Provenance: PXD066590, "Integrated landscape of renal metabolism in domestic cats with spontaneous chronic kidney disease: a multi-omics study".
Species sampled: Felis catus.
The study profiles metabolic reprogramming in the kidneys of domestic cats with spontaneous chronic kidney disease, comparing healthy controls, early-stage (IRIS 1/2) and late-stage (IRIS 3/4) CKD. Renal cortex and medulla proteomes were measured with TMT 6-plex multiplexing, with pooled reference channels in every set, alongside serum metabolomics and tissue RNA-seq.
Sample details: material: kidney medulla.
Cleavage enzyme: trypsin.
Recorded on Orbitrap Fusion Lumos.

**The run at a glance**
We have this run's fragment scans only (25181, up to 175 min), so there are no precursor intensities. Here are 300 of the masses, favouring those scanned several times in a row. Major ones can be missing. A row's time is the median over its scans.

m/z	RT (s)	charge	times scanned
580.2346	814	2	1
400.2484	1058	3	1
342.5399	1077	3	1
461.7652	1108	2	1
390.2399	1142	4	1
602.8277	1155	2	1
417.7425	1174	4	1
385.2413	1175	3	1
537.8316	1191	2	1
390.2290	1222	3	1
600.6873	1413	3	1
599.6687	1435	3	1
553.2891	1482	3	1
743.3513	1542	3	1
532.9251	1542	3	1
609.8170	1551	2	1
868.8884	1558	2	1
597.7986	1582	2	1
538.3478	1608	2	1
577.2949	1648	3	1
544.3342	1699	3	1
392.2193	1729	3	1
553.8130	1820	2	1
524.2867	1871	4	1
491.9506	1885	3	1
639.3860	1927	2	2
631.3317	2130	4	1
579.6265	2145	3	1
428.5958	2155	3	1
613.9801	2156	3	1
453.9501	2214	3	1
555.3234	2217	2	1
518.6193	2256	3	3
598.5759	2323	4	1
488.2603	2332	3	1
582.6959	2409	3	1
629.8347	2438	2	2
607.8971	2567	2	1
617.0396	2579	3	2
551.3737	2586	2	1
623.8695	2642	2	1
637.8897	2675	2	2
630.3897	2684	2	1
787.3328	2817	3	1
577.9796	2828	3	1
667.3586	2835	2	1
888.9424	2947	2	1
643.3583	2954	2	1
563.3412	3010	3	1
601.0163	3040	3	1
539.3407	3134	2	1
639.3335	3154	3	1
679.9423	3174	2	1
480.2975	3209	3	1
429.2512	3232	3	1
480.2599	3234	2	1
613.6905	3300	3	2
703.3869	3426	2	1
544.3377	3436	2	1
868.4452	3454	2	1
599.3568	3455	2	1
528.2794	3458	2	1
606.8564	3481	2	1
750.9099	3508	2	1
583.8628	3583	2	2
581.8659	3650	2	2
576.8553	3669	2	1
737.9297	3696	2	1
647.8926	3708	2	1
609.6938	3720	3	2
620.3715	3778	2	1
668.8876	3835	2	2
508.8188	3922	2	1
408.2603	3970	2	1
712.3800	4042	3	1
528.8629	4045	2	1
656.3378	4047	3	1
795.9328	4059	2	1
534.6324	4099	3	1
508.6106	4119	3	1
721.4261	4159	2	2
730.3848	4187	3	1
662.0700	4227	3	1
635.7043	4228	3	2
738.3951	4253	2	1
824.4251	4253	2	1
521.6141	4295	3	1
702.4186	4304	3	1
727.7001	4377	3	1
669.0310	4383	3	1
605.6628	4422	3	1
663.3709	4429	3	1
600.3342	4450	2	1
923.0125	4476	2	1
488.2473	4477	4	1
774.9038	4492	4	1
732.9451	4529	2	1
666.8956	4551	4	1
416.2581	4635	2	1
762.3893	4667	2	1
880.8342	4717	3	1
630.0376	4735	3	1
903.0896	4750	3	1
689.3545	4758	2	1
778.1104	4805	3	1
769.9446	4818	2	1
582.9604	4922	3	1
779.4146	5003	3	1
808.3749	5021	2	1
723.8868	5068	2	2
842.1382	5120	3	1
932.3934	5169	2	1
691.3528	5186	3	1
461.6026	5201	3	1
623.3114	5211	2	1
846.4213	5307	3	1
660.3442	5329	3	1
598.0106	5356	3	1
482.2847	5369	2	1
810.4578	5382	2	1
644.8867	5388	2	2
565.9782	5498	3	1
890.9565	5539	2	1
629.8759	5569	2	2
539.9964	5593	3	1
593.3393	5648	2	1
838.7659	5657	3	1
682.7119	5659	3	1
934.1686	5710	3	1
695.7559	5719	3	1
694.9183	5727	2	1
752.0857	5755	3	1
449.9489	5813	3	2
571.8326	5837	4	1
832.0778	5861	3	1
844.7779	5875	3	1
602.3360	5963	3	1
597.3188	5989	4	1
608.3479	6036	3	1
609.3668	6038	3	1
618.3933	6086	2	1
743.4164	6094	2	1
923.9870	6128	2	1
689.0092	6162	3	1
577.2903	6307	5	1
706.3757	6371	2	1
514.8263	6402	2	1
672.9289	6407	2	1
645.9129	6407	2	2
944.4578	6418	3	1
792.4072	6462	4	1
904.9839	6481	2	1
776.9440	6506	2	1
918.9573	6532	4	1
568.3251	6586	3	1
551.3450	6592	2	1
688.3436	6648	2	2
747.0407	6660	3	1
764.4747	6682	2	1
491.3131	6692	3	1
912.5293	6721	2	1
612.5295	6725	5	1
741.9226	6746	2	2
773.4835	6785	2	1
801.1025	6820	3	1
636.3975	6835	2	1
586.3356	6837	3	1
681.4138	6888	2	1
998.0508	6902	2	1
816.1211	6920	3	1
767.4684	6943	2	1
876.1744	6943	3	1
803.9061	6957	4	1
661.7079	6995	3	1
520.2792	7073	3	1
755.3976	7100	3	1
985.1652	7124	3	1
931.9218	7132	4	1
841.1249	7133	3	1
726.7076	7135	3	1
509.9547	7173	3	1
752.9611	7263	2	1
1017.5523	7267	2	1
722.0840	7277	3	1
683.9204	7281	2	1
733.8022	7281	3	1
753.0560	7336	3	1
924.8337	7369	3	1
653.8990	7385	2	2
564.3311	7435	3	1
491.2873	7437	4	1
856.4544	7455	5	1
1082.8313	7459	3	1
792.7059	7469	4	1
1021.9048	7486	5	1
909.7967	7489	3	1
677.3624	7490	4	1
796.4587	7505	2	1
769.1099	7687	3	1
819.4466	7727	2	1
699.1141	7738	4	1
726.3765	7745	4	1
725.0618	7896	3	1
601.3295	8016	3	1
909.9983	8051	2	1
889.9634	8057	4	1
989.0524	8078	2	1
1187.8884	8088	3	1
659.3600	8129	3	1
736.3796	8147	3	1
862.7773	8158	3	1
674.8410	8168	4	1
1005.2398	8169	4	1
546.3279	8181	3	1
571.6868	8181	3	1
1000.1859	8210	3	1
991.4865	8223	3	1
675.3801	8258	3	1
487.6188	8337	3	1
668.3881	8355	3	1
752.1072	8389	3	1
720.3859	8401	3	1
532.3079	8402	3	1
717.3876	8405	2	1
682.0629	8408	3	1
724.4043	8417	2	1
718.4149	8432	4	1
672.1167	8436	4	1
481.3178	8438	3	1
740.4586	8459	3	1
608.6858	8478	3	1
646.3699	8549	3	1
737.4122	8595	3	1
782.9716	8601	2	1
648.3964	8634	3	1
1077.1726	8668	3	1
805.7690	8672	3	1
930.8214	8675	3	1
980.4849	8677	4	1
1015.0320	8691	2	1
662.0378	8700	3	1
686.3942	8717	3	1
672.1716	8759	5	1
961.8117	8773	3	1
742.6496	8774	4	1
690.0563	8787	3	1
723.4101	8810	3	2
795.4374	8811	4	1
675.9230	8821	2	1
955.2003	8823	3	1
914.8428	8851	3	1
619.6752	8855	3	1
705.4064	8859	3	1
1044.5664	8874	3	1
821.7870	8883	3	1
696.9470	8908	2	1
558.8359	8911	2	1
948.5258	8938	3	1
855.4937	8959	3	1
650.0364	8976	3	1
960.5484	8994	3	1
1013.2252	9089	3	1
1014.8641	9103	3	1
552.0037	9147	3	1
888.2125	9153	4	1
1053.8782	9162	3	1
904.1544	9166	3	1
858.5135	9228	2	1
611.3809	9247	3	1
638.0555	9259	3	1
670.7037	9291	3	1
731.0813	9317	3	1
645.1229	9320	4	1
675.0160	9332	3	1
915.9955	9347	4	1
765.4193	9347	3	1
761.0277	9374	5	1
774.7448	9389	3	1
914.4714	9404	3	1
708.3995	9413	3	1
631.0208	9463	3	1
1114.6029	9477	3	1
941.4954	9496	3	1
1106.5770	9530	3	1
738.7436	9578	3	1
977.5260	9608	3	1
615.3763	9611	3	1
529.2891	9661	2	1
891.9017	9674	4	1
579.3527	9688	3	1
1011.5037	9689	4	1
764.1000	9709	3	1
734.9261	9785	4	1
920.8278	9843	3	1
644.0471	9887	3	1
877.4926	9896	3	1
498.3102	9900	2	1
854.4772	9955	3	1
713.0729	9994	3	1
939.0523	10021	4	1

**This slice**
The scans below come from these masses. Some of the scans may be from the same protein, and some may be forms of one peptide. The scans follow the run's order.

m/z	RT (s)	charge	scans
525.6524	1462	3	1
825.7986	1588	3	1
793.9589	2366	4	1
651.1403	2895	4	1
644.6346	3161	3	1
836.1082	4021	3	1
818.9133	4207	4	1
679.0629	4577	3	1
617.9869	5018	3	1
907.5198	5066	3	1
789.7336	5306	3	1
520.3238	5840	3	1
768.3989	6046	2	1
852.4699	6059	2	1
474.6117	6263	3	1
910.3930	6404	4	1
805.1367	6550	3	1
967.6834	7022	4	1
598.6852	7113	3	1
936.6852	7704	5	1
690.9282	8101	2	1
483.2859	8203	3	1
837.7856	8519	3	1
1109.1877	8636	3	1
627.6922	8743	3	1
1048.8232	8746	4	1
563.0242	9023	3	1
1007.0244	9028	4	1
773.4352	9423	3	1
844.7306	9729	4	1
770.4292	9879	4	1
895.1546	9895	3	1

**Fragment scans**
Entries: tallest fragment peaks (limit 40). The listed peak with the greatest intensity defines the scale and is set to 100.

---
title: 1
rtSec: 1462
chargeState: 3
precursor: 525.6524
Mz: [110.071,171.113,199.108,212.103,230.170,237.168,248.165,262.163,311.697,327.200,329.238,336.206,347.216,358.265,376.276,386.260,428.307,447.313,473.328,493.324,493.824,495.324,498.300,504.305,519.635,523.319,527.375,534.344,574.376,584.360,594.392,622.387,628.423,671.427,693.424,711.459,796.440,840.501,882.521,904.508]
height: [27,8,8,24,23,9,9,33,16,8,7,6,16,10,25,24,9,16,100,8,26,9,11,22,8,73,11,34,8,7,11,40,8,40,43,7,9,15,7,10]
Putative peptide: (+229.16)-GVHVAPNPTPK(+229.16)
Confidence: confident, 99%
From: Cordon-bleu ubiquitin-like domain-containing protein (COBLL1, A0ABI7ZJ39)
Fragment ions: 376.276 is y1+ +K(+229.16) | 473.328 is y2+ +P | 237.168 is y2++ | 574.376 is y3+ +T | 671.427 is y4+ +P | 882.521 is y6+ +PN | 386.260 is b2+ +(+229.16)-GV | 523.319 is b3+ +H | 262.163 is b3++ | 622.387 is b4+ +V | 311.697 is b4++ | 693.424 is b5+ +A | 347.216 is b5++ | 358.265 is a2+ | 495.324 is a3+ | 594.392 is a4+ | 171.113 is int(VA) | 199.108 is int(PT) | 212.103 is int(PN) | 336.206 is int(VHV) | 110.071 is imm H | 230.170 is whole tag

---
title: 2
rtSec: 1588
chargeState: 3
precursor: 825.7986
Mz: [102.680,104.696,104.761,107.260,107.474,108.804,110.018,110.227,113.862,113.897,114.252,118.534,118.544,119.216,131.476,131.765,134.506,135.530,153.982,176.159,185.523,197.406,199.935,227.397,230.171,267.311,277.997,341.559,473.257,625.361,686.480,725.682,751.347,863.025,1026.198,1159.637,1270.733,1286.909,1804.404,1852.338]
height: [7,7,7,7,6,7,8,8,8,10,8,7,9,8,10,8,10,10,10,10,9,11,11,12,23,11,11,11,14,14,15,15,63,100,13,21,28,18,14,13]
Putative peptide: (+229.16)-QDYDPK(+229.16)PK(+229.16)PSNEITR
Confidence: tentative, 60%
From: Cordon-bleu ubiquitin-like domain-containing protein (COBLL1, A0ABI7ZJ39), if the peptide is right
Fragment ions: 1270.733 is y9+ | 863.025 is y11++ +PK(+229.16) | 473.257 is b2+ +(+229.16)-QD | 751.347 is b4+ +YD | 230.171 is whole tag

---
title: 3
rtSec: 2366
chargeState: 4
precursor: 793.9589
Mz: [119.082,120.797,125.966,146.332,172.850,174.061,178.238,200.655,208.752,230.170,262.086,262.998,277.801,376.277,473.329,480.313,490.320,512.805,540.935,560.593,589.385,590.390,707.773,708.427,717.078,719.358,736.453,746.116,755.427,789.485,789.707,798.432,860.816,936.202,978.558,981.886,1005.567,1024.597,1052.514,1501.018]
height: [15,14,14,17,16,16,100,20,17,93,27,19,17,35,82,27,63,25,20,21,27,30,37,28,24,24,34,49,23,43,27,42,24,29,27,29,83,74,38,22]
Putative peptide: (+229.16)-HLLDNDDEGK(+229.16)PVK(+229.16)PPTQQPK(+229.16)
Confidence: confident, 99%
From: Calpastatin (CAST, A0ABI7WUM1)
Fragment ions: 376.277 is y1+ +K(+229.16) | 473.329 is y2+ +P | 1024.597 is y7+ | 512.805 is y7++ | 789.485 is y10++ +PVK(+229.16) | 707.773 is y13+++ +EGK(+229.16) | 746.116 is y14+++ +D | 860.816 is y17+++ +DND | 936.202 is y19+++ +LL | 480.313 is b2+ +(+229.16)-HL | 708.427 is b4+ +LD | 1052.514 is b7+ +NDD | 798.432 is b10++ +EGK(+229.16) | 717.078 is b13+++ +PVK(+229.16) | 789.707 is prec-NH3++++ | 230.170 is whole tag

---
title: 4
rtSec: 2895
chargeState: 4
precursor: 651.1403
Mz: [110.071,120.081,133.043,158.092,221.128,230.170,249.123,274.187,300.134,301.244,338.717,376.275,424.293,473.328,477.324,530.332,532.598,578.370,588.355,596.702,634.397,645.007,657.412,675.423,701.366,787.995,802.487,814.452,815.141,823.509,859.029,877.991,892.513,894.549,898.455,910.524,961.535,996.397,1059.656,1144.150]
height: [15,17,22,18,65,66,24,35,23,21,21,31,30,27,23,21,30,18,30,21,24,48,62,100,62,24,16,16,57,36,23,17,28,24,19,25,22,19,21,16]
Putative peptide: (+229.16)-EGVADIAAASAK(+229.16)PDNK(+229.16)K(+229.16)
Confidence: confident, 99%
From: Calpastatin (CAST, A0ABI7WUM1)
Fragment ions: 376.275 is y1+ +K(+229.16) | 424.293 is y3++ +NK(+229.16) | 1059.656 is y5+ +PD | 530.332 is y5++ | 787.995 is y8++ +SAK(+229.16) | 823.509 is y9++ +A | 859.029 is y10++ +A | 894.549 is y11++ +A | 596.702 is y11+++ | 634.397 is y12+++ +I | 701.366 is b5+ | 814.452 is b6+ +I | 877.991 is b14++ | 230.170 is whole tag

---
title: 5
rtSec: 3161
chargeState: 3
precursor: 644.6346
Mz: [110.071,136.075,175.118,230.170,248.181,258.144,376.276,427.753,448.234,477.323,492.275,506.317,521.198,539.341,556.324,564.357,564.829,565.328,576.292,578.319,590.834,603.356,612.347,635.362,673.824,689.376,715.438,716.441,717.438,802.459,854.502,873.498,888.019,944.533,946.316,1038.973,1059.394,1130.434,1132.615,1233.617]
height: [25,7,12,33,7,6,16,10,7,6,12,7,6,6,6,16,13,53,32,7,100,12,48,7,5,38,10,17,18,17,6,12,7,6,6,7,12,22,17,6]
Putative peptide: IC(+57.02)GC(+57.02)HASDSAALLQC(+57.02)LR
Confidence: confident, 99%
From: Carboxylesterase 5A (CES5A, Q8I034)
Fragment ions: 175.118 is y1+ +R | 448.234 is y3+ +C(+57.02)L | 576.292 is y4+ +Q | 689.376 is y5+ +L | 802.459 is y6+ +L | 873.498 is y7+ +A | 944.533 is y8+ +A | 1233.617 is y11+ +SDS | 1059.394 is b10+ | 1130.434 is b11+ +A | 521.198 is b10-H2O++ | 110.071 is imm H

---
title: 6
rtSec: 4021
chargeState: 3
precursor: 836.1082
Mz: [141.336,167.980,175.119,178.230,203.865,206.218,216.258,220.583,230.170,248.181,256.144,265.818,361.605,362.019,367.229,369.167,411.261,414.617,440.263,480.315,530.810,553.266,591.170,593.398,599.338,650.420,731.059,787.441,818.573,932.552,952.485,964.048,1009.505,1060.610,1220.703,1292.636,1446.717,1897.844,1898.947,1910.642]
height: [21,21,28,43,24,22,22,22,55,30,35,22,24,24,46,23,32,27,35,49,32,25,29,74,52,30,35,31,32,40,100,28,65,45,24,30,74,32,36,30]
Putative peptide: (+229.16)-HLLGPGQQPGPWGPEQASPPAR
Confidence: confident, 99%
From: Tensin 2 (TNS2, A0ABI8AMF4)
Fragment ions: 175.119 is y1+ +R | 440.263 is y4+ +PPA | 952.485 is y9+ | 1009.505 is y10+ +G | 1292.636 is y12+ +PW | 1446.717 is y14+ +PG | 367.229 is b1+ +(+229.16)-H | 480.315 is b2+ +L | 593.398 is b3+ +L | 650.420 is b4+ +G | 932.552 is b7+ +PGQ | 1060.610 is b8+ +Q | 530.810 is b8++ | 599.338 is b10-NH3++ | 230.170 is whole tag

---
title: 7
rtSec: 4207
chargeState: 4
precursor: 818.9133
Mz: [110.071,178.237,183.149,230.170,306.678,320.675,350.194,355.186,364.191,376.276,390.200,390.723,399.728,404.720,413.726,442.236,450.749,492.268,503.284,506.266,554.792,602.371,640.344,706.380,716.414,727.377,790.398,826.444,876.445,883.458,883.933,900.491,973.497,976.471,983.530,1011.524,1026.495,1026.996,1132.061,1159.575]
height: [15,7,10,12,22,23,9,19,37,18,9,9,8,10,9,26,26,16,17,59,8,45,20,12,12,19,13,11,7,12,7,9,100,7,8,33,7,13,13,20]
Putative peptide: (+229.16)-C(+57.02)LHSVGQPLTGQGEPVSHWPC(+57.02)NPEK(+229.16)
Confidence: confident, 99%
From: phosphoenolpyruvate carboxykinase (GTP) (PCK2, A0ABI7ZXR9)
Fragment ions: 376.276 is y1+ +K(+229.16) | 602.371 is y3+ +PE | 716.414 is y4+ +N | 876.445 is y5+ +C(+57.02) | 973.497 is y6+ +P | 1159.575 is y7+ +W | 790.398 is y11++ | 1026.495 is y16++ | 390.200 is b1+ +(+229.16)-C(+57.02) | 503.284 is b2+ +L | 640.344 is b3+ +H | 320.675 is b3++ | 727.377 is b4+ +S | 364.191 is b4++ | 826.444 is b5+ +V | 413.726 is b5++ | 883.458 is b6+ +G | 442.236 is b6++ | 1011.524 is b7+ +Q | 506.266 is b7++ | 554.792 is b8++ +P | 350.194 is y4-NH3++ | 355.186 is b4-H2O++ | 404.720 is b5-H2O++ | 983.530 is a7+ | 110.071 is imm H | 230.170 is whole tag | 1026.996 is y16++ isotope

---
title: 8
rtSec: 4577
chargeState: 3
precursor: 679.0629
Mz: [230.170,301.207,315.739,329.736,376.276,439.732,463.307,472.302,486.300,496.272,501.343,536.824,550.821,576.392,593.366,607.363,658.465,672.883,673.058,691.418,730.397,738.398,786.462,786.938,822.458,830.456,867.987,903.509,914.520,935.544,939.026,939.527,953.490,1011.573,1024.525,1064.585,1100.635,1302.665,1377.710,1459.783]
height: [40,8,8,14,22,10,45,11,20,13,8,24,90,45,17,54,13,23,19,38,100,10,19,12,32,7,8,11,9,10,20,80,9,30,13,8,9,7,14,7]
Putative peptide: (+229.16)-AK(+229.16)PSEELMDISK(+229.16)
Confidence: confident, 99%
From: Carboxylesterase 5A (CES5A, Q8I034)
Fragment ions: 376.276 is y1+ +K(+229.16) | 463.307 is y2+ +S | 576.392 is y3+ +I | 691.418 is y4+ +D | 822.458 is y5+ +M | 935.544 is y6+ +L | 1064.585 is y7+ +E | 1377.710 is y10+ +PSE | 867.987 is y11++ +K(+229.16) | 301.207 is b1+ +(+229.16)-A | 658.465 is b2+ +K(+229.16) | 329.736 is b2++ | 486.300 is b5++ +PSE | 1100.635 is b6+ +E | 550.821 is b6++ | 607.363 is b7++ +L | 672.883 is b8++ +M | 1459.783 is b9+ +D | 730.397 is b9++ | 786.938 is b10++ +I | 830.456 is b11++ +S | 673.058 is prec-H2O+++ | 230.170 is whole tag

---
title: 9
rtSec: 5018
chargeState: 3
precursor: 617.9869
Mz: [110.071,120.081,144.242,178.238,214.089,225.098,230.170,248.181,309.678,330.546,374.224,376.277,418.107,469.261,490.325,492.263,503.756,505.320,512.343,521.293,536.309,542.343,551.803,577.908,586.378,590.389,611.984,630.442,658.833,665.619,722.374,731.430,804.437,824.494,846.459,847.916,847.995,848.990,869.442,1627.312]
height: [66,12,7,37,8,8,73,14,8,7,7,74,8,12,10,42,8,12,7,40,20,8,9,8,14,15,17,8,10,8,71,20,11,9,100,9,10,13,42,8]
Putative peptide: (+229.16)-GSFPLDHFGEC(+57.02)K(+229.16)
Confidence: confident, 99%
From: Cytochrome c oxidase assembly protein COX19 (COX19, A0ABI7W9V8)
Fragment ions: 376.277 is y1+ +K(+229.16) | 536.309 is y2+ +C(+57.02) | 722.374 is y4+ +GE | 869.442 is y5+ +F | 503.756 is y6++ +H | 374.224 is b2+ +(+229.16)-GS | 521.293 is b3+ +F | 731.430 is b5+ +PL | 846.459 is b6+ +D | 492.263 is b7++ +H | 658.833 is b10++ +FGE | 611.984 is prec-H2O+++ | 110.071 is imm H | 120.081 is imm F | 230.170 is whole tag

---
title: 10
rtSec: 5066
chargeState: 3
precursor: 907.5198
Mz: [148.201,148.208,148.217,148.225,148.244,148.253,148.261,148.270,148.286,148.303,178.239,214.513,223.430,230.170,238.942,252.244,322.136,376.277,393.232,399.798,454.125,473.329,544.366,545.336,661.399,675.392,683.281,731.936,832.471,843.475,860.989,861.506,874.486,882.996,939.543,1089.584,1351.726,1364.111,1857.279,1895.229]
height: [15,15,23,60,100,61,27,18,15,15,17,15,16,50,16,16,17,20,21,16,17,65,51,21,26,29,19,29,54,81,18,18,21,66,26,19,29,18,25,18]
Putative peptide: (+229.16)-SNTISK(+229.16)PYISNTLPSDAPK(+229.16)
Confidence: confident, 99%
From: Cordon-bleu ubiquitin-like domain-containing protein (COBLL1, A0ABI7ZJ39)
Fragment ions: 376.277 is y1+ +K(+229.16) | 473.329 is y2+ +P | 544.366 is y3+ +A | 843.475 is y6+ +PSD | 545.336 is b6++ | 675.392 is b8++ +PY | 731.936 is b9++ +I | 832.471 is b11++ +SN | 882.996 is b12++ +T | 939.543 is b13++ +L | 874.486 is b12-NH3++ | 230.170 is whole tag

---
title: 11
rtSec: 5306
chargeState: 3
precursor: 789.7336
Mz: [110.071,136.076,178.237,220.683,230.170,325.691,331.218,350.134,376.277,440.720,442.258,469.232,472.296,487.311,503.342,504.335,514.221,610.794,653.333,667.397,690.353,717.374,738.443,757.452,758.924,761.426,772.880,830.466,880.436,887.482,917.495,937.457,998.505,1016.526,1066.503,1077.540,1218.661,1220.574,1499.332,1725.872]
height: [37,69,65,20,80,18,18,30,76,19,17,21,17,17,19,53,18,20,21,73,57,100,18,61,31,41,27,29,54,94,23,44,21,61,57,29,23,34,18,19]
Putative peptide: (+229.16)-NTSGQYGEATLEGYYQK(+229.16)
Confidence: confident, 98%
From: Phosphoacetylglucosamine mutase (PGM3, A0ABI7XB34)
Fragment ions: 376.277 is y1+ +K(+229.16) | 504.335 is y2+ +Q | 667.397 is y3+ +Y | 830.466 is y4+ +Y | 887.482 is y5+ +G | 1016.526 is y6+ +E | 717.374 is b5+ | 880.436 is b6+ +Y | 937.457 is b7+ +G | 1066.503 is b8+ +E | 487.311 is y2-NH3+ | 325.691 is y3-NH3++ | 1220.574 is b10-H2O+ | 350.134 is int(YGE) | 136.076 is imm Y | 230.170 is whole tag

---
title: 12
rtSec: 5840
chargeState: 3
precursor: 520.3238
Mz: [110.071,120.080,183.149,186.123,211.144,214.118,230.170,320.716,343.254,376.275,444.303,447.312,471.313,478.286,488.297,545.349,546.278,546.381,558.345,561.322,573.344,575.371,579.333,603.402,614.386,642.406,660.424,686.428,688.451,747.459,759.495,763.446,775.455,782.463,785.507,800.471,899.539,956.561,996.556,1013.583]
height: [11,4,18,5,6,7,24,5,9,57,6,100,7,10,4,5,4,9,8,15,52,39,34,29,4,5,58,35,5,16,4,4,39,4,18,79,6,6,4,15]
Putative peptide: (+229.16)-ITEINVGGVAK(+229.16)
Confidence: confident, 99%
From: Cordon-bleu ubiquitin-like domain-containing protein (COBLL1, A0ABI7ZJ39)
Fragment ions: 376.275 is y1+ +K(+229.16) | 447.312 is y2+ +A | 546.381 is y3+ +V | 603.402 is y4+ +G | 660.424 is y5+ +G | 759.495 is y6+ +V | 343.254 is b1+ +(+229.16)-I | 444.303 is b2+ +T | 573.344 is b3+ +E | 686.428 is b4+ +I | 800.471 is b5+ +N | 899.539 is b6+ +V | 956.561 is b7+ +G | 1013.583 is b8+ +G | 782.463 is b5-H2O+ | 996.556 is b8-NH3+ | 545.349 is a3+ | 186.123 is int(NV-CO) | 214.118 is int(NV) | 230.170 is whole tag

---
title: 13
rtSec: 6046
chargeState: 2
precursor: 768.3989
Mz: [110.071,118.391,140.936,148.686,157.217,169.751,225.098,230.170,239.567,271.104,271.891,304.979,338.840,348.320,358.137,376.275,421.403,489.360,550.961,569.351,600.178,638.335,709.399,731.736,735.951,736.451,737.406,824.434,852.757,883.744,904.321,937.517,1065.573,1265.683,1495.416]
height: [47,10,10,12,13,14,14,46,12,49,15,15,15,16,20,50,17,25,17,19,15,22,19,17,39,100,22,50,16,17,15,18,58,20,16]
Putative peptide: (+229.16)-SFSSVSLQLSHD
Confidence: confident, 99%
From: Caveolin-2 (CAV2, A0M8S6)
Fragment ions: 271.104 is y2+ +HD | 358.137 is y3+ +S | 638.335 is b4+ | 737.406 is b5+ +V | 824.434 is b6+ +S | 937.517 is b7+ +L | 1065.573 is b8+ +Q | 1265.683 is b10+ +LS | 110.071 is imm H | 230.170 is whole tag

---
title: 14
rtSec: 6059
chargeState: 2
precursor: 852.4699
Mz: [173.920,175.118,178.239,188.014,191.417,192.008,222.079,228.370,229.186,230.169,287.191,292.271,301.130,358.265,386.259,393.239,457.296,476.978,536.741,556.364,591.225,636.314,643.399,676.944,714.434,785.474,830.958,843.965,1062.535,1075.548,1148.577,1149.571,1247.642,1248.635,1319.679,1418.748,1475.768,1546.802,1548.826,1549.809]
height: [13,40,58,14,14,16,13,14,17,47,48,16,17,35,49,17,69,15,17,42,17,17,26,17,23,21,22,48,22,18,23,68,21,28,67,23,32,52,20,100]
Putative peptide: (+229.16)-GVAVSAAEC(+57.02)TALGLR
Confidence: confident, 99%
From: MOSC domain-containing protein (MTARC2, A0ABI7W3A5)
Fragment ions: 175.118 is y1+ +R | 1148.577 is y11+ | 1247.642 is y12+ +V | 287.191 is b1+ +(+229.16)-G | 386.259 is b2+ +V | 457.296 is b3+ +A | 556.364 is b4+ +V | 643.399 is b5+ +S | 714.434 is b6+ +A | 785.474 is b7+ +A | 358.265 is a2+ | 230.169 is whole tag | 1248.635 is y12+ isotope

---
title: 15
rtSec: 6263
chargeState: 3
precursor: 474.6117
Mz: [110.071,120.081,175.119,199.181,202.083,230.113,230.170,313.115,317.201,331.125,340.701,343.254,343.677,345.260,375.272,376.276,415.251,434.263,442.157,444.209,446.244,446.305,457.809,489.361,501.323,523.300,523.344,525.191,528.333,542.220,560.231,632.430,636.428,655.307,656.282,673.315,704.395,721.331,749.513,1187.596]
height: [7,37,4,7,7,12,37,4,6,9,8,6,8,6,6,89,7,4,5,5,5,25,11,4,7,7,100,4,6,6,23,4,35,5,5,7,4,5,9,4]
Putative peptide: TQSNEILLFK(+229.16)
Confidence: confident, 99%
From: Pentraxin family member (CRP, A0ABI7XJI2)
Fragment ions: 376.276 is y1+ +K(+229.16) | 523.344 is y2+ +F | 636.428 is y3+ +L | 749.513 is y4+ +L | 230.113 is b2+ +TQ | 560.231 is b5+ +SNE | 673.315 is b6+ +I | 542.220 is b5-H2O+ | 655.307 is b6-H2O+ | 202.083 is int(SN) | 313.115 is int(SNE-H2O) | 331.125 is int(SNE) | 444.209 is int(SNEI) | 120.081 is imm F | 230.170 is whole tag

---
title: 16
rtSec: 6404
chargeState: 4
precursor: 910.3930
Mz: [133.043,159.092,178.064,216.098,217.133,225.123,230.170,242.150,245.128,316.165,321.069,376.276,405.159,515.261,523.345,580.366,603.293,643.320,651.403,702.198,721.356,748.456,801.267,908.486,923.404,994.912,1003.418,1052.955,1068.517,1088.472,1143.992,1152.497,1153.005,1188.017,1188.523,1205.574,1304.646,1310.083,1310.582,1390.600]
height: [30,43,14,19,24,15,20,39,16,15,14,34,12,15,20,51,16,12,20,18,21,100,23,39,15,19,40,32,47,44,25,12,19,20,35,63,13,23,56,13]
Putative peptide: LQSGAWGC(+57.02)C(+57.02)PFAQAVC(+57.02)C(+57.02)EDHVHC(+57.02)C(+57.02)PAGFK(+229.16)
Confidence: confident, 99%
From: G-protein coupled receptors family 2 profile 1 domain-containing protein (GRN, A0ABI7ZKN1)
Fragment ions: 376.276 is y1+ +K(+229.16) | 523.345 is y2+ +F | 580.366 is y3+ +G | 651.403 is y4+ +A | 748.456 is y5+ +P | 908.486 is y6+ +C(+57.02) | 1068.517 is y7+ +C(+57.02) | 1205.574 is y8+ +H | 603.293 is y8++ | 1304.646 is y9+ +V | 721.356 is y10++ +H | 923.404 is y13++ +C(+57.02)ED | 1003.418 is y14++ +C(+57.02) | 1052.955 is y15++ +V | 1088.472 is y16++ +A | 1152.497 is y17++ +Q | 1188.017 is y18++ +A | 1310.083 is y20++ +PF | 242.150 is b2+ +LQ | 643.320 is b6+ | 994.912 is y14-NH3++ | 1143.992 is y17-NH3++ | 225.123 is b2-NH3+ | 216.098 is int(QS) | 217.133 is int(PF-CO) | 245.128 is int(PF) | 316.165 is int(PFA) | 321.069 is int(C(+57.02)C(+57.02)) | 405.159 is int(C(+57.02)PF) | 515.261 is int(PFAQA) | 133.043 is imm C(cam) | 159.092 is imm W | 230.170 is whole tag | 1153.005 is y17++ isotope | 1188.523 is y18++ isotope | 1310.582 is y20++ isotope

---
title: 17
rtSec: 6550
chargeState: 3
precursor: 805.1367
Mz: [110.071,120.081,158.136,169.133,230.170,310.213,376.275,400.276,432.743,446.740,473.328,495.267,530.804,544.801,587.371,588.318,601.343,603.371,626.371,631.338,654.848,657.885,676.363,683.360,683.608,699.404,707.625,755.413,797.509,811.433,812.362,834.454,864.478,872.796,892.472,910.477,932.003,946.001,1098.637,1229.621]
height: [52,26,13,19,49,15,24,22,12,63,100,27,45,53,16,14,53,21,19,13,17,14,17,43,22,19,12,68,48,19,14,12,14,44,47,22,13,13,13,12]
Putative peptide: unidentified

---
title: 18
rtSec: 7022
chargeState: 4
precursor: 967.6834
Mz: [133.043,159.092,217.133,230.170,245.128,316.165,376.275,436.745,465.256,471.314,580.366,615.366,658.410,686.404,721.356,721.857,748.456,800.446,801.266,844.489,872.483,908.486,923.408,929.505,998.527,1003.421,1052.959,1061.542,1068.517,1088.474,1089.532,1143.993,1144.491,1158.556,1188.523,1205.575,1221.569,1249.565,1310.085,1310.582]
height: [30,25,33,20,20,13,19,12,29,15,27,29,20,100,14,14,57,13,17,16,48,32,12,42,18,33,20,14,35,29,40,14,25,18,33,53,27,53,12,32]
Relative to scan 16, this peptide measures about 229.16 Da heavier. Recurring here: that scan's y7+, y8+, y10++, y13++, y14++, y15++, y16++ and y20++. Shifted by that mass: scan 16's b2+ to 471.314, b6+ to 872.483.
Putative peptide: (+229.16)-LQSGAWGC(+57.02)C(+57.02)PFAQAVC(+57.02)C(+57.02)EDHVHC(+57.02)C(+57.02)PAGFK(+229.16)
Confidence: confident, 99%
From: G-protein coupled receptors family 2 profile 1 domain-containing protein (GRN, A0ABI7ZKN1)
Fragment ions: 376.275 is y1+ +K(+229.16) | 580.366 is y3+ +GF | 748.456 is y5+ +PA | 908.486 is y6+ +C(+57.02) | 1068.517 is y7+ +C(+57.02) | 1205.575 is y8+ +H | 721.356 is y10++ +HV | 923.408 is y13++ +C(+57.02)ED | 1003.421 is y14++ +C(+57.02) | 1052.959 is y15++ +V | 1088.474 is y16++ +A | 1310.085 is y20++ | 471.314 is b2+ +(+229.16)-LQ | 615.366 is b4+ +SG | 686.404 is b5+ +A | 872.483 is b6+ +W | 929.505 is b7+ +G | 1089.532 is b8+ +C(+57.02) | 1249.565 is b9+ +C(+57.02) | 1143.993 is y17-NH3++ | 658.410 is a5+ | 844.489 is a6+ | 1061.542 is a8+ | 1221.569 is a9+ | 217.133 is int(PF-CO) | 245.128 is int(PF) | 316.165 is int(PFA) | 133.043 is imm C(cam) | 159.092 is imm W | 230.170 is whole tag | 721.857 is y10++ isotope | 1144.491 is y17-NH3++ isotope | 1310.582 is y20++ isotope

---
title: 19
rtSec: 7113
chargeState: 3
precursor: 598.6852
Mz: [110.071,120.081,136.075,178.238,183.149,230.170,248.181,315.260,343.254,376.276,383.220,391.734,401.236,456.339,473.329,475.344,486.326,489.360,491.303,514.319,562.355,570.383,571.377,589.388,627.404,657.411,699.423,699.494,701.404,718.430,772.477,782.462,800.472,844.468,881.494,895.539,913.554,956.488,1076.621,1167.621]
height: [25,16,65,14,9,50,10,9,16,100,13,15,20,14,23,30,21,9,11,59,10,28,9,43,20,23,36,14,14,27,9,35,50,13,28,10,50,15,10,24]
Putative peptide: (+229.16)-ILNETLYENVK(+229.16)
Confidence: confident, 99%
From: Tetraspanin (TSPAN8, A0ABI7WRJ1)
Fragment ions: 376.276 is y1+ +K(+229.16) | 475.344 is y2+ +V | 589.388 is y3+ +N | 718.430 is y4+ +E | 881.494 is y5+ +Y | 343.254 is b1+ +(+229.16)-I | 456.339 is b2+ +L | 570.383 is b3+ +N | 699.423 is b4+ +E | 800.472 is b5+ +T | 913.554 is b6+ +L | 1076.621 is b7+ +Y | 571.377 is y3-H2O+ | 701.404 is y4-NH3+ | 782.462 is b5-H2O+ | 895.539 is b6-H2O+ | 315.260 is a1+ | 772.477 is a5+ | 136.075 is imm Y | 230.170 is whole tag

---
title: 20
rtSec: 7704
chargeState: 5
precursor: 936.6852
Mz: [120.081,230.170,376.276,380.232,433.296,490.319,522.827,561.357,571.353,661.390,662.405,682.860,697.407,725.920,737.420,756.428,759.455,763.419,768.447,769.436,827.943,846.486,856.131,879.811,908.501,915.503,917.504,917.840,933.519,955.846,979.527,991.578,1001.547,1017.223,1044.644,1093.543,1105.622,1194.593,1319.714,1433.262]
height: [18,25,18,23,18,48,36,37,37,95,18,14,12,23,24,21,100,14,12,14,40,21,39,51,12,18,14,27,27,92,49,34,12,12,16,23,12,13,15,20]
Putative peptide: (+229.16)-K(+229.16)EGITGPPPDSSK(+229.16)PMGPSDAIDALSSDFTC(+57.02)SSPTAGGK(+229.16)
Confidence: confident, 99%
From: Calpastatin (CAST, A0ABI7WUM1)
Fragment ions: 376.276 is y1+ +K(+229.16) | 433.296 is y2+ +G | 490.319 is y3+ +G | 561.357 is y4+ +A | 662.405 is y5+ +T | 759.455 is y6+ +P | 380.232 is y6++ | 846.486 is y7+ +S | 933.519 is y8+ +S | 1093.543 is y9+ +C(+57.02) | 1194.593 is y10+ +T | 1044.644 is b6+ | 522.827 is b6++ | 571.353 is b7++ +P | 725.920 is b10++ +PPD | 769.436 is b11++ +S | 991.578 is b13++ +SK(+229.16) | 661.390 is b13+++ | 1105.622 is b15++ +PM | 737.420 is b15+++ | 756.428 is b16+++ +G | 856.131 is b19+++ +PSD | 879.811 is b20+++ +A | 917.504 is b21+++ +I | 1433.262 is b22++ +D | 955.846 is b22+++ | 979.527 is b23+++ +A | 1017.223 is b24+++ +L | 915.503 is y8-H2O+ | 120.081 is imm F | 230.170 is whole tag | 917.840 is b21+++ isotope

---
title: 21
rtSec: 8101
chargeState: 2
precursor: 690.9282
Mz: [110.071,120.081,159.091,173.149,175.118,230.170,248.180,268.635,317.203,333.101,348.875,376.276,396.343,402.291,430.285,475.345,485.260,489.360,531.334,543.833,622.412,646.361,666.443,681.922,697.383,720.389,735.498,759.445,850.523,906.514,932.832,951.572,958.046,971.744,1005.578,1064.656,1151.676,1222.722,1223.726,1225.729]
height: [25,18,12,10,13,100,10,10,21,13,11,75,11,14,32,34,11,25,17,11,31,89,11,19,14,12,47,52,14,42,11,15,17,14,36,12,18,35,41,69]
Putative peptide: (+229.16)-SLTDLFVK(+229.16)
Confidence: confident, 99%
From: tRNA nucleotidyl transferase 1 (TRNT1, A0ABI7W1L8)
Fragment ions: 376.276 is y1+ +K(+229.16) | 475.345 is y2+ +V | 622.412 is y3+ +F | 735.498 is y4+ +L | 850.523 is y5+ +D | 951.572 is y6+ +T | 1064.656 is y7+ +L | 317.203 is b1+ +(+229.16)-S | 430.285 is b2+ +L | 531.334 is b3+ +T | 646.361 is b4+ +D | 759.445 is b5+ +L | 906.514 is b6+ +F | 1005.578 is b7+ +V | 402.291 is a2+ | 681.922 is prec-H2O++ | 120.081 is imm F | 230.170 is whole tag

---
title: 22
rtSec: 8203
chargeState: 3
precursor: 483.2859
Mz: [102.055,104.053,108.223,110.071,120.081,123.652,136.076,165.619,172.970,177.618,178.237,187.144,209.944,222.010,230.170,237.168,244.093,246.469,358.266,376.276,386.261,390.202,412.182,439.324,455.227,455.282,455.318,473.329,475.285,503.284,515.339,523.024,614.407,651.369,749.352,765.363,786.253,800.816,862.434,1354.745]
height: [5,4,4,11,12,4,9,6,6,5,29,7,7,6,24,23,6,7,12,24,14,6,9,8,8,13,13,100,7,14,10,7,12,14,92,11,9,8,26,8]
Putative peptide: (+229.16)-C(+57.02)IMDLLPK(+229.16)
Confidence: confident, 99%
From: PPM-type phosphatase domain-containing protein (PPM1K, A0ABI7ZDR5)
Fragment ions: 376.276 is y1+ +K(+229.16) | 473.329 is y2+ +P | 237.168 is y2++ | 390.202 is b1+ +(+229.16)-C(+57.02) | 503.284 is b2+ +I | 749.352 is b4+ +MD | 862.434 is b5+ +L | 358.266 is y1-H2O+ | 455.318 is y2-H2O+ | 475.285 is a2+ | 104.053 is imm M | 230.170 is whole tag

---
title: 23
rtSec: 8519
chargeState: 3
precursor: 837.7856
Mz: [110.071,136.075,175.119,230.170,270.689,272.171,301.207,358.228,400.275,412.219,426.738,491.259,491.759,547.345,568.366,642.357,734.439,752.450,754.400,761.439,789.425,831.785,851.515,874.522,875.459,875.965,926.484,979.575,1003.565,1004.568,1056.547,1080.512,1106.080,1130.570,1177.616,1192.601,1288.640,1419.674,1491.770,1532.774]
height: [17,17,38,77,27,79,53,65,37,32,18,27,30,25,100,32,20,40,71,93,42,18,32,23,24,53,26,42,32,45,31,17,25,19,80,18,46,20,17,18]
Putative peptide: (+229.16)-QPIPSVQLMGTGFHFLAGEPR
Confidence: confident, 99%
From: Complement component C6 (C6, A0ABI7YTL9)
Fragment ions: 175.119 is y1+ +R | 272.171 is y2+ +P | 642.357 is y6+ | 789.425 is y7+ +F | 926.484 is y8+ +H | 1130.570 is y10+ +GF | 1288.640 is y12+ +GT | 1419.674 is y13+ +M | 1532.774 is y14+ +L | 358.228 is b1+ +(+229.16)-Q | 568.366 is b3+ +PI | 752.450 is b5+ +PS | 851.515 is b6+ +V | 979.575 is b7+ +Q | 734.439 is b5-H2O+ | 831.785 is prec-H2O+++ | 412.219 is int(PSVQ) | 110.071 is imm H | 230.170 is whole tag

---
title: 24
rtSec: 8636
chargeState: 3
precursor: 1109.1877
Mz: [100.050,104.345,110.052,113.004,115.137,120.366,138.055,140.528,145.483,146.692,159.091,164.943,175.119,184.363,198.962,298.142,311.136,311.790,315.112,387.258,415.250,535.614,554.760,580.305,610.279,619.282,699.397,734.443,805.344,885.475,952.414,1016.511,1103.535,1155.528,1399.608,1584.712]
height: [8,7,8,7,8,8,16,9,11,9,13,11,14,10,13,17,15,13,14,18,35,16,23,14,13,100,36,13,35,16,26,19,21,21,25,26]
Putative peptide: (+229.16)-GQLGNWMSPAEFQQAVDERFPGC(+57.02)MQGR
Confidence: fairly confident, 90%
From: phosphoenolpyruvate carboxykinase (GTP) (PCK2, A0ABI7ZXR9)
Fragment ions: 175.119 is y1+ +R | 805.344 is y7+ | 952.414 is y8+ +F | 554.760 is y9++ +R | 619.282 is y10++ +E | 1155.528 is y20++ | 1399.608 is y24++ | 415.250 is b2+ +(+229.16)-GQ | 699.397 is b5+ +LGN | 885.475 is b6+ +W | 1016.511 is b7+ +M | 1103.535 is b8+ +S | 610.279 is y10-H2O++ | 387.258 is a2+ | 298.142 is int(PAE) | 315.112 is int(PGC(+57.02)) | 159.091 is imm W

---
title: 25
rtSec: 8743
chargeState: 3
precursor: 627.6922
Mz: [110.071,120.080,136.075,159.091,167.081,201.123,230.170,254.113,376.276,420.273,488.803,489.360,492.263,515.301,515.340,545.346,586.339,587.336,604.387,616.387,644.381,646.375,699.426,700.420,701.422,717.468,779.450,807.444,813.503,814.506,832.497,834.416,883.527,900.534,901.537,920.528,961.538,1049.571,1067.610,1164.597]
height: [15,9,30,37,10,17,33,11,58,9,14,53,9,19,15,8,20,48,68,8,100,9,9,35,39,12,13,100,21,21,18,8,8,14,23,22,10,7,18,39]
Putative peptide: (+229.16)-ATLEYLEDIDLK(+229.16)
Confidence: confident, 99%
From: Peroxiredoxin-like 2A (PRXL2A, A0ABI7Z931)
Fragment ions: 376.276 is y1+ +K(+229.16) | 489.360 is y2+ +L | 604.387 is y3+ +D | 717.468 is y4+ +I | 832.497 is y5+ +D | 961.538 is y6+ +E | 515.340 is b3+ +(+229.16)-ATL | 644.381 is b4+ +E | 807.444 is b5+ +Y | 920.528 is b6+ +L | 1049.571 is b7+ +E | 1164.597 is b8+ +D | 616.387 is a4+ | 779.450 is a5+ | 136.075 is imm Y | 230.170 is whole tag

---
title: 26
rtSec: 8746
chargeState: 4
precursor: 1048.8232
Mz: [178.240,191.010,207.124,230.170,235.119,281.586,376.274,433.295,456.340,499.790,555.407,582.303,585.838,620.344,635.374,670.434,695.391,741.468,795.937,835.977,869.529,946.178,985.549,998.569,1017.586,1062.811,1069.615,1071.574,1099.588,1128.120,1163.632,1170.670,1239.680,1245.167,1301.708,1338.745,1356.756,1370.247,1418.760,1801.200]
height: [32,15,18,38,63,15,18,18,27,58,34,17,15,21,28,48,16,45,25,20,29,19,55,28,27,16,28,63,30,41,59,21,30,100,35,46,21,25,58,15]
Putative peptide: (+229.16)-ILVDAQEATSVPHIYAIGDVAEGRPELTPTAIMAGK(+229.16)
Confidence: confident, 99%
From: thioredoxin-disulfide reductase (NADPH) (TXNRD2, A0ABI7ZHH9)
Fragment ions: 376.274 is y1+ +K(+229.16) | 433.295 is y2+ +G | 635.374 is y4+ +MA | 1017.586 is y8+ | 835.977 is y14++ | 985.549 is y17++ +VAE | 1071.574 is y19++ +GD | 1128.120 is y20++ +I | 1163.632 is y21++ +A | 1245.167 is y22++ +Y | 1301.708 is y23++ +I | 1370.247 is y24++ +H | 1418.760 is y25++ +P | 946.178 is y25+++ | 456.340 is b2+ +(+229.16)-IL | 555.407 is b3+ +V | 670.434 is b4+ +D | 741.468 is b5+ +A | 869.529 is b6+ +Q | 998.569 is b7+ +E | 1069.615 is b8+ +A | 1170.670 is b9+ +T | 1356.756 is b11+ +SV | 795.937 is b13++ +PH | 1239.680 is b10-H2O+ | 1338.745 is b11-H2O+ | 207.124 is int(PH-CO) | 235.119 is int(PH) | 582.303 is int(PHIYA) | 695.391 is int(PHIYAI) | 230.170 is whole tag

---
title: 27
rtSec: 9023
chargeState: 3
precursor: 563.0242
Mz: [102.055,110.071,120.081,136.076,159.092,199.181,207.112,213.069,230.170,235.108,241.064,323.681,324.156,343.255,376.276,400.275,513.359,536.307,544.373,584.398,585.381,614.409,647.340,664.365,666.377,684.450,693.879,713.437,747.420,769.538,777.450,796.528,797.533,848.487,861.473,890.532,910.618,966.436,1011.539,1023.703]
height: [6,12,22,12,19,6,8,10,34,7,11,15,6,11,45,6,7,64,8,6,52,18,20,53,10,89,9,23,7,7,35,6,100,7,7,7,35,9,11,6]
Putative peptide: (+229.16)-LLEVIILQC(+57.02)K(+229.16)
Confidence: confident, 99%
From: Importin N-terminal domain-containing protein (IPO7, A0ABI7Y290)
Fragment ions: 376.276 is y1+ +K(+229.16) | 536.307 is y2+ +C(+57.02) | 664.365 is y3+ +Q | 777.450 is y4+ +L | 890.532 is y5+ +I | 343.255 is b1+ +(+229.16)-L | 585.381 is b3+ +LE | 684.450 is b4+ +V | 797.533 is b5+ +I | 910.618 is b6+ +I | 1023.703 is b7+ +L | 647.340 is y3-NH3+ | 769.538 is a5+ | 102.055 is imm E | 230.170 is whole tag

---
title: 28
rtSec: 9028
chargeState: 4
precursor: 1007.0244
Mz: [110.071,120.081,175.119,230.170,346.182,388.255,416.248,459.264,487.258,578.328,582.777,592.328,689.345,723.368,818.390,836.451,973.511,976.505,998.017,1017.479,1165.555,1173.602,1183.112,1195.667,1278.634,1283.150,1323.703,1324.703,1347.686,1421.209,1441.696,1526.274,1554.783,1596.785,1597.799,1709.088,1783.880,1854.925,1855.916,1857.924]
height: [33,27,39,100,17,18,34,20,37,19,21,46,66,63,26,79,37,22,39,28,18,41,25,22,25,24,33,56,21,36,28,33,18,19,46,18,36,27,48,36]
Putative peptide: (+229.16)-FSQMLHPIFEEASNVIK(+229.16)EEYPNENQVVFAR picked at isotope +1
Confidence: fairly confident, 90%
From: Endoplasmic reticulum protein 44 (ERP44, A0ABI7X669)
Fragment ions: 175.119 is y1+ +R | 1173.602 is y10+ | 976.505 is y14++ | 1183.112 is y18++ | 1283.150 is y20++ +EA | 1347.686 is y21++ +E | 1421.209 is y22++ +F | 1526.274 is y24++ +PI | 592.328 is b3+ +(+229.16)-FSQ | 723.368 is b4+ +M | 836.451 is b5+ +L | 973.511 is b6+ +H | 487.258 is b6++ | 110.071 is imm H | 120.081 is imm F | 230.170 is whole tag

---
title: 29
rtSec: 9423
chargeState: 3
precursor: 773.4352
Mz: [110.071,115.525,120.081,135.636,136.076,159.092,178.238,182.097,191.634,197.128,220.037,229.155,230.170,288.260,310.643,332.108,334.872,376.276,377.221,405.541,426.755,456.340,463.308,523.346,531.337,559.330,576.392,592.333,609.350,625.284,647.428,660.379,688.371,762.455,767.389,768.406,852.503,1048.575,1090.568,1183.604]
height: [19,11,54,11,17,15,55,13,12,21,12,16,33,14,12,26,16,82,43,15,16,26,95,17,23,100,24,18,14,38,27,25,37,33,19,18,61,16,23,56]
Putative peptide: (+229.16)-ESLPPVTDDFLLDALSK(+229.16)
Confidence: confident, 99%
From: Calpastatin (CAST, A0ABI7WUM1)
Fragment ions: 376.276 is y1+ +K(+229.16) | 463.308 is y2+ +S | 576.392 is y3+ +L | 647.428 is y4+ +A | 762.455 is y5+ +D | 559.330 is b3+ +(+229.16)-ESL | 852.503 is b6+ +PPV | 1183.604 is b9+ +TDD | 531.337 is a3+ | 197.128 is int(PV) | 332.108 is int(TDD) | 625.284 is int(PPVTDD) | 120.081 is imm F | 230.170 is whole tag

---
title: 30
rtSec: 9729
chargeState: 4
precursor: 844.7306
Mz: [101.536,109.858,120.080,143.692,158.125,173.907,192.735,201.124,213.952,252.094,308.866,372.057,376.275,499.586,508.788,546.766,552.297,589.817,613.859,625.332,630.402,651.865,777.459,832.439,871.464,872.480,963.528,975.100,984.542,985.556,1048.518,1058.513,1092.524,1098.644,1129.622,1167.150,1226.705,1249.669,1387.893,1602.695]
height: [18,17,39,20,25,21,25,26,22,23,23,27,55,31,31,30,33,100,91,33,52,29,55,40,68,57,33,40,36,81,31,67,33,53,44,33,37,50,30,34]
Putative peptide: (+229.16)-SVTIFGESAGAISVSSLILSPIAN(+0.98)GLFHK(+229.16) picked at isotope +1
Confidence: fairly confident, 85%
From: Carboxylesterase 5A (CES5A, Q8I034)
Fragment ions: 376.275 is y1+ +K(+229.16) | 508.788 is y7++ | 1226.705 is y9+ +PI | 613.859 is y9++ | 630.402 is b4+ | 777.459 is b5+ +F | 963.528 is b7+ +GE | 1249.669 is b11+ | 120.080 is imm F

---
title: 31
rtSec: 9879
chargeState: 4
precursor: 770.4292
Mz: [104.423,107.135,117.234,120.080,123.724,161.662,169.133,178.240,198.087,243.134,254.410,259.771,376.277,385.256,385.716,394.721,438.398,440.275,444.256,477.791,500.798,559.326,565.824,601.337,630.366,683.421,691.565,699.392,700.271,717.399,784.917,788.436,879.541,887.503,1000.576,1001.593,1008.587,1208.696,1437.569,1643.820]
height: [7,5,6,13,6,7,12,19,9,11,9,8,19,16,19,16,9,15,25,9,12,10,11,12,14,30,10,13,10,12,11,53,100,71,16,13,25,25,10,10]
Putative peptide: (+229.16)-SELASAVLEAVENNTLSIEPVGLQPIR
Confidence: fairly confident, 90%
From: GDP/GTP exchange factor Sec2 N-terminal domain-containing protein (RAB3IP, A0ABI7WZR5)
Fragment ions: 385.256 is y3+ +PIR | 683.421 is y6+ +GLQ | 879.541 is y8+ +PV | 440.275 is y8++ | 1008.587 is y9+ +E | 1208.696 is y11+ +SI | 559.326 is b3+ +(+229.16)-SEL | 630.366 is b4+ +A | 717.399 is b5+ +S | 788.436 is b6+ +A | 887.503 is b7+ +V | 699.392 is b5-H2O+ | 243.134 is int(EL)

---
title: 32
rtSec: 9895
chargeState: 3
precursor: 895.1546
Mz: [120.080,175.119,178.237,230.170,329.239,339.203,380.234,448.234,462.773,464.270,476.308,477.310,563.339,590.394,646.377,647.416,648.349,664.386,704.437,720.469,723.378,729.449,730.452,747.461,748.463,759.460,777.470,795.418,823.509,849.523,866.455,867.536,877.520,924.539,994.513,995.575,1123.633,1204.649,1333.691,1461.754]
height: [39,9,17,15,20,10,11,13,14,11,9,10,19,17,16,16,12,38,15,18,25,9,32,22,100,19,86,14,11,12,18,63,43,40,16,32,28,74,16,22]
Putative peptide: (+229.16)-SFVTLFAQVQEPLQAFTVC(+57.02)LR
Confidence: confident, 99%
From: Pentraxin family member (CRP, A0ABI7XJI2)
Fragment ions: 175.119 is y1+ +R | 448.234 is y3+ +C(+57.02)L | 648.349 is y5+ +TV | 795.418 is y6+ +F | 866.455 is y7+ +A | 994.513 is y8+ +Q | 1204.649 is y10+ +PL | 1333.691 is y11+ +E | 1461.754 is y12+ +Q | 464.270 is b2+ +(+229.16)-SF | 563.339 is b3+ +V | 664.386 is b4+ +T | 777.470 is b5+ +L | 924.539 is b6+ +F | 995.575 is b7+ +A | 1123.633 is b8+ +Q | 646.377 is b4-H2O+ | 759.460 is b5-H2O+ | 339.203 is int(PLQ) | 120.080 is imm F | 230.170 is whole tag

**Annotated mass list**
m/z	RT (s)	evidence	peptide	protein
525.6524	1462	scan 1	(+229.16)-GVHVAPNPTPK(+229.16)	COBLL1
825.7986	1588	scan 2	(+229.16)-QDYDPK(+229.16)PK(+229.16)PSNEITR (uncertain)	COBLL1, if the peptide is right
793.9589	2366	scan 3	(+229.16)-HLLDNDDEGK(+229.16)PVK(+229.16)PPTQQPK(+229.16)	CAST
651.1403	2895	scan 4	(+229.16)-EGVADIAAASAK(+229.16)PDNK(+229.16)K(+229.16)	CAST
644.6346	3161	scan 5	IC(+57.02)GC(+57.02)HASDSAALLQC(+57.02)LR	CES5A
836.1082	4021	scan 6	(+229.16)-HLLGPGQQPGPWGPEQASPPAR	TNS2
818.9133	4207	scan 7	(+229.16)-C(+57.02)LHSVGQPLTGQGEPVSHWPC(+57.02)NPEK(+229.16)	PCK2
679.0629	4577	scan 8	(+229.16)-AK(+229.16)PSEELMDISK(+229.16)	CES5A
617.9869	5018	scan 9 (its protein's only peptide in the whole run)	(+229.16)-GSFPLDHFGEC(+57.02)K(+229.16)	COX19 (rests on one peptide)
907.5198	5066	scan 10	(+229.16)-SNTISK(+229.16)PYISNTLPSDAPK(+229.16)	COBLL1
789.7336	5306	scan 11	(+229.16)-NTSGQYGEATLEGYYQK(+229.16)	PGM3
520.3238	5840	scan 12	(+229.16)-ITEINVGGVAK(+229.16)	COBLL1
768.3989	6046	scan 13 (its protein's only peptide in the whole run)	(+229.16)-SFSSVSLQLSHD	CAV2 (rests on one peptide)
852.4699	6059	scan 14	(+229.16)-GVAVSAAEC(+57.02)TALGLR	MTARC2
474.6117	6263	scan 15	TQSNEILLFK(+229.16)	CRP
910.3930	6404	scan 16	LQSGAWGC(+57.02)C(+57.02)PFAQAVC(+57.02)C(+57.02)EDHVHC(+57.02)C(+57.02)PAGFK(+229.16)	GRN
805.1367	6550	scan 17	unlabelled	-
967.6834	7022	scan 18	(+229.16)-LQSGAWGC(+57.02)C(+57.02)PFAQAVC(+57.02)C(+57.02)EDHVHC(+57.02)C(+57.02)PAGFK(+229.16)	GRN
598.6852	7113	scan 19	(+229.16)-ILNETLYENVK(+229.16)	TSPAN8
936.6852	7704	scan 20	(+229.16)-K(+229.16)EGITGPPPDSSK(+229.16)PMGPSDAIDALSSDFTC(+57.02)SSPTAGGK(+229.16)	CAST
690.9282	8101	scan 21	(+229.16)-SLTDLFVK(+229.16)	TRNT1
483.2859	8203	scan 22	(+229.16)-C(+57.02)IMDLLPK(+229.16)	PPM1K
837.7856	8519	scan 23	(+229.16)-QPIPSVQLMGTGFHFLAGEPR	Complement component C6 (A0ABI7YTL9)
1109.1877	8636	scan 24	(+229.16)-GQLGNWMSPAEFQQAVDERFPGC(+57.02)MQGR	PCK2
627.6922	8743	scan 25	(+229.16)-ATLEYLEDIDLK(+229.16)	PRXL2A
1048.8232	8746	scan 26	(+229.16)-ILVDAQEATSVPHIYAIGDVAEGRPELTPTAIMAGK(+229.16)	TXNRD2
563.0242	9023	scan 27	(+229.16)-LLEVIILQC(+57.02)K(+229.16)	IPO7
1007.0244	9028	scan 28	(+229.16)-FSQMLHPIFEEASNVIK(+229.16)EEYPNENQVVFAR picked at isotope +1	ERP44
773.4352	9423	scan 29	(+229.16)-ESLPPVTDDFLLDALSK(+229.16)	CAST
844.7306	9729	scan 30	(+229.16)-SVTIFGESAGAISVSSLILSPIAN(+0.98)GLFHK(+229.16) picked at isotope +1	CES5A
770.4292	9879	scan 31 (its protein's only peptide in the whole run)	(+229.16)-SELASAVLEAVENNTLSIEPVGLQPIR	RAB3IP (rests on one peptide)
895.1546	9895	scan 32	(+229.16)-SFVTLFAQVQEPLQAFTVC(+57.02)LR	CRP

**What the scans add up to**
- Scans 1, 10 and 12: 3 peptides of Cordon-bleu ubiquitin-like domain-containing protein (COBLL1, A0ABI7ZJ39). These scans cover residues 302-320, 609-619 and 956-966 of its 1197 residues. Scan 2 may belong here too.
- Scans 3, 4, 20 and 29: 4 peptides of Calpastatin (CAST, A0ABI7WUM1). These scans cover residues 195-211, 295-332, 586-602 and 705-724 of its 799 residues.
- Scans 5, 8 and 30: 3 peptides of Carboxylesterase 5A (CES5A, Q8I034). These scans cover residues 219-247 and 278-306 of its 545 residues.
- Scans 7 and 24: 2 peptides of phosphoenolpyruvate carboxykinase (GTP) (PCK2, A0ABI7ZXR9). These scans cover residues 129-155 and 210-234 of its 640 residues.
- Scans 15 and 32: 2 peptides of Pentraxin family member (CRP, A0ABI7XJI2). These scans cover residues 37-57 and 75-84 of its 223 residues.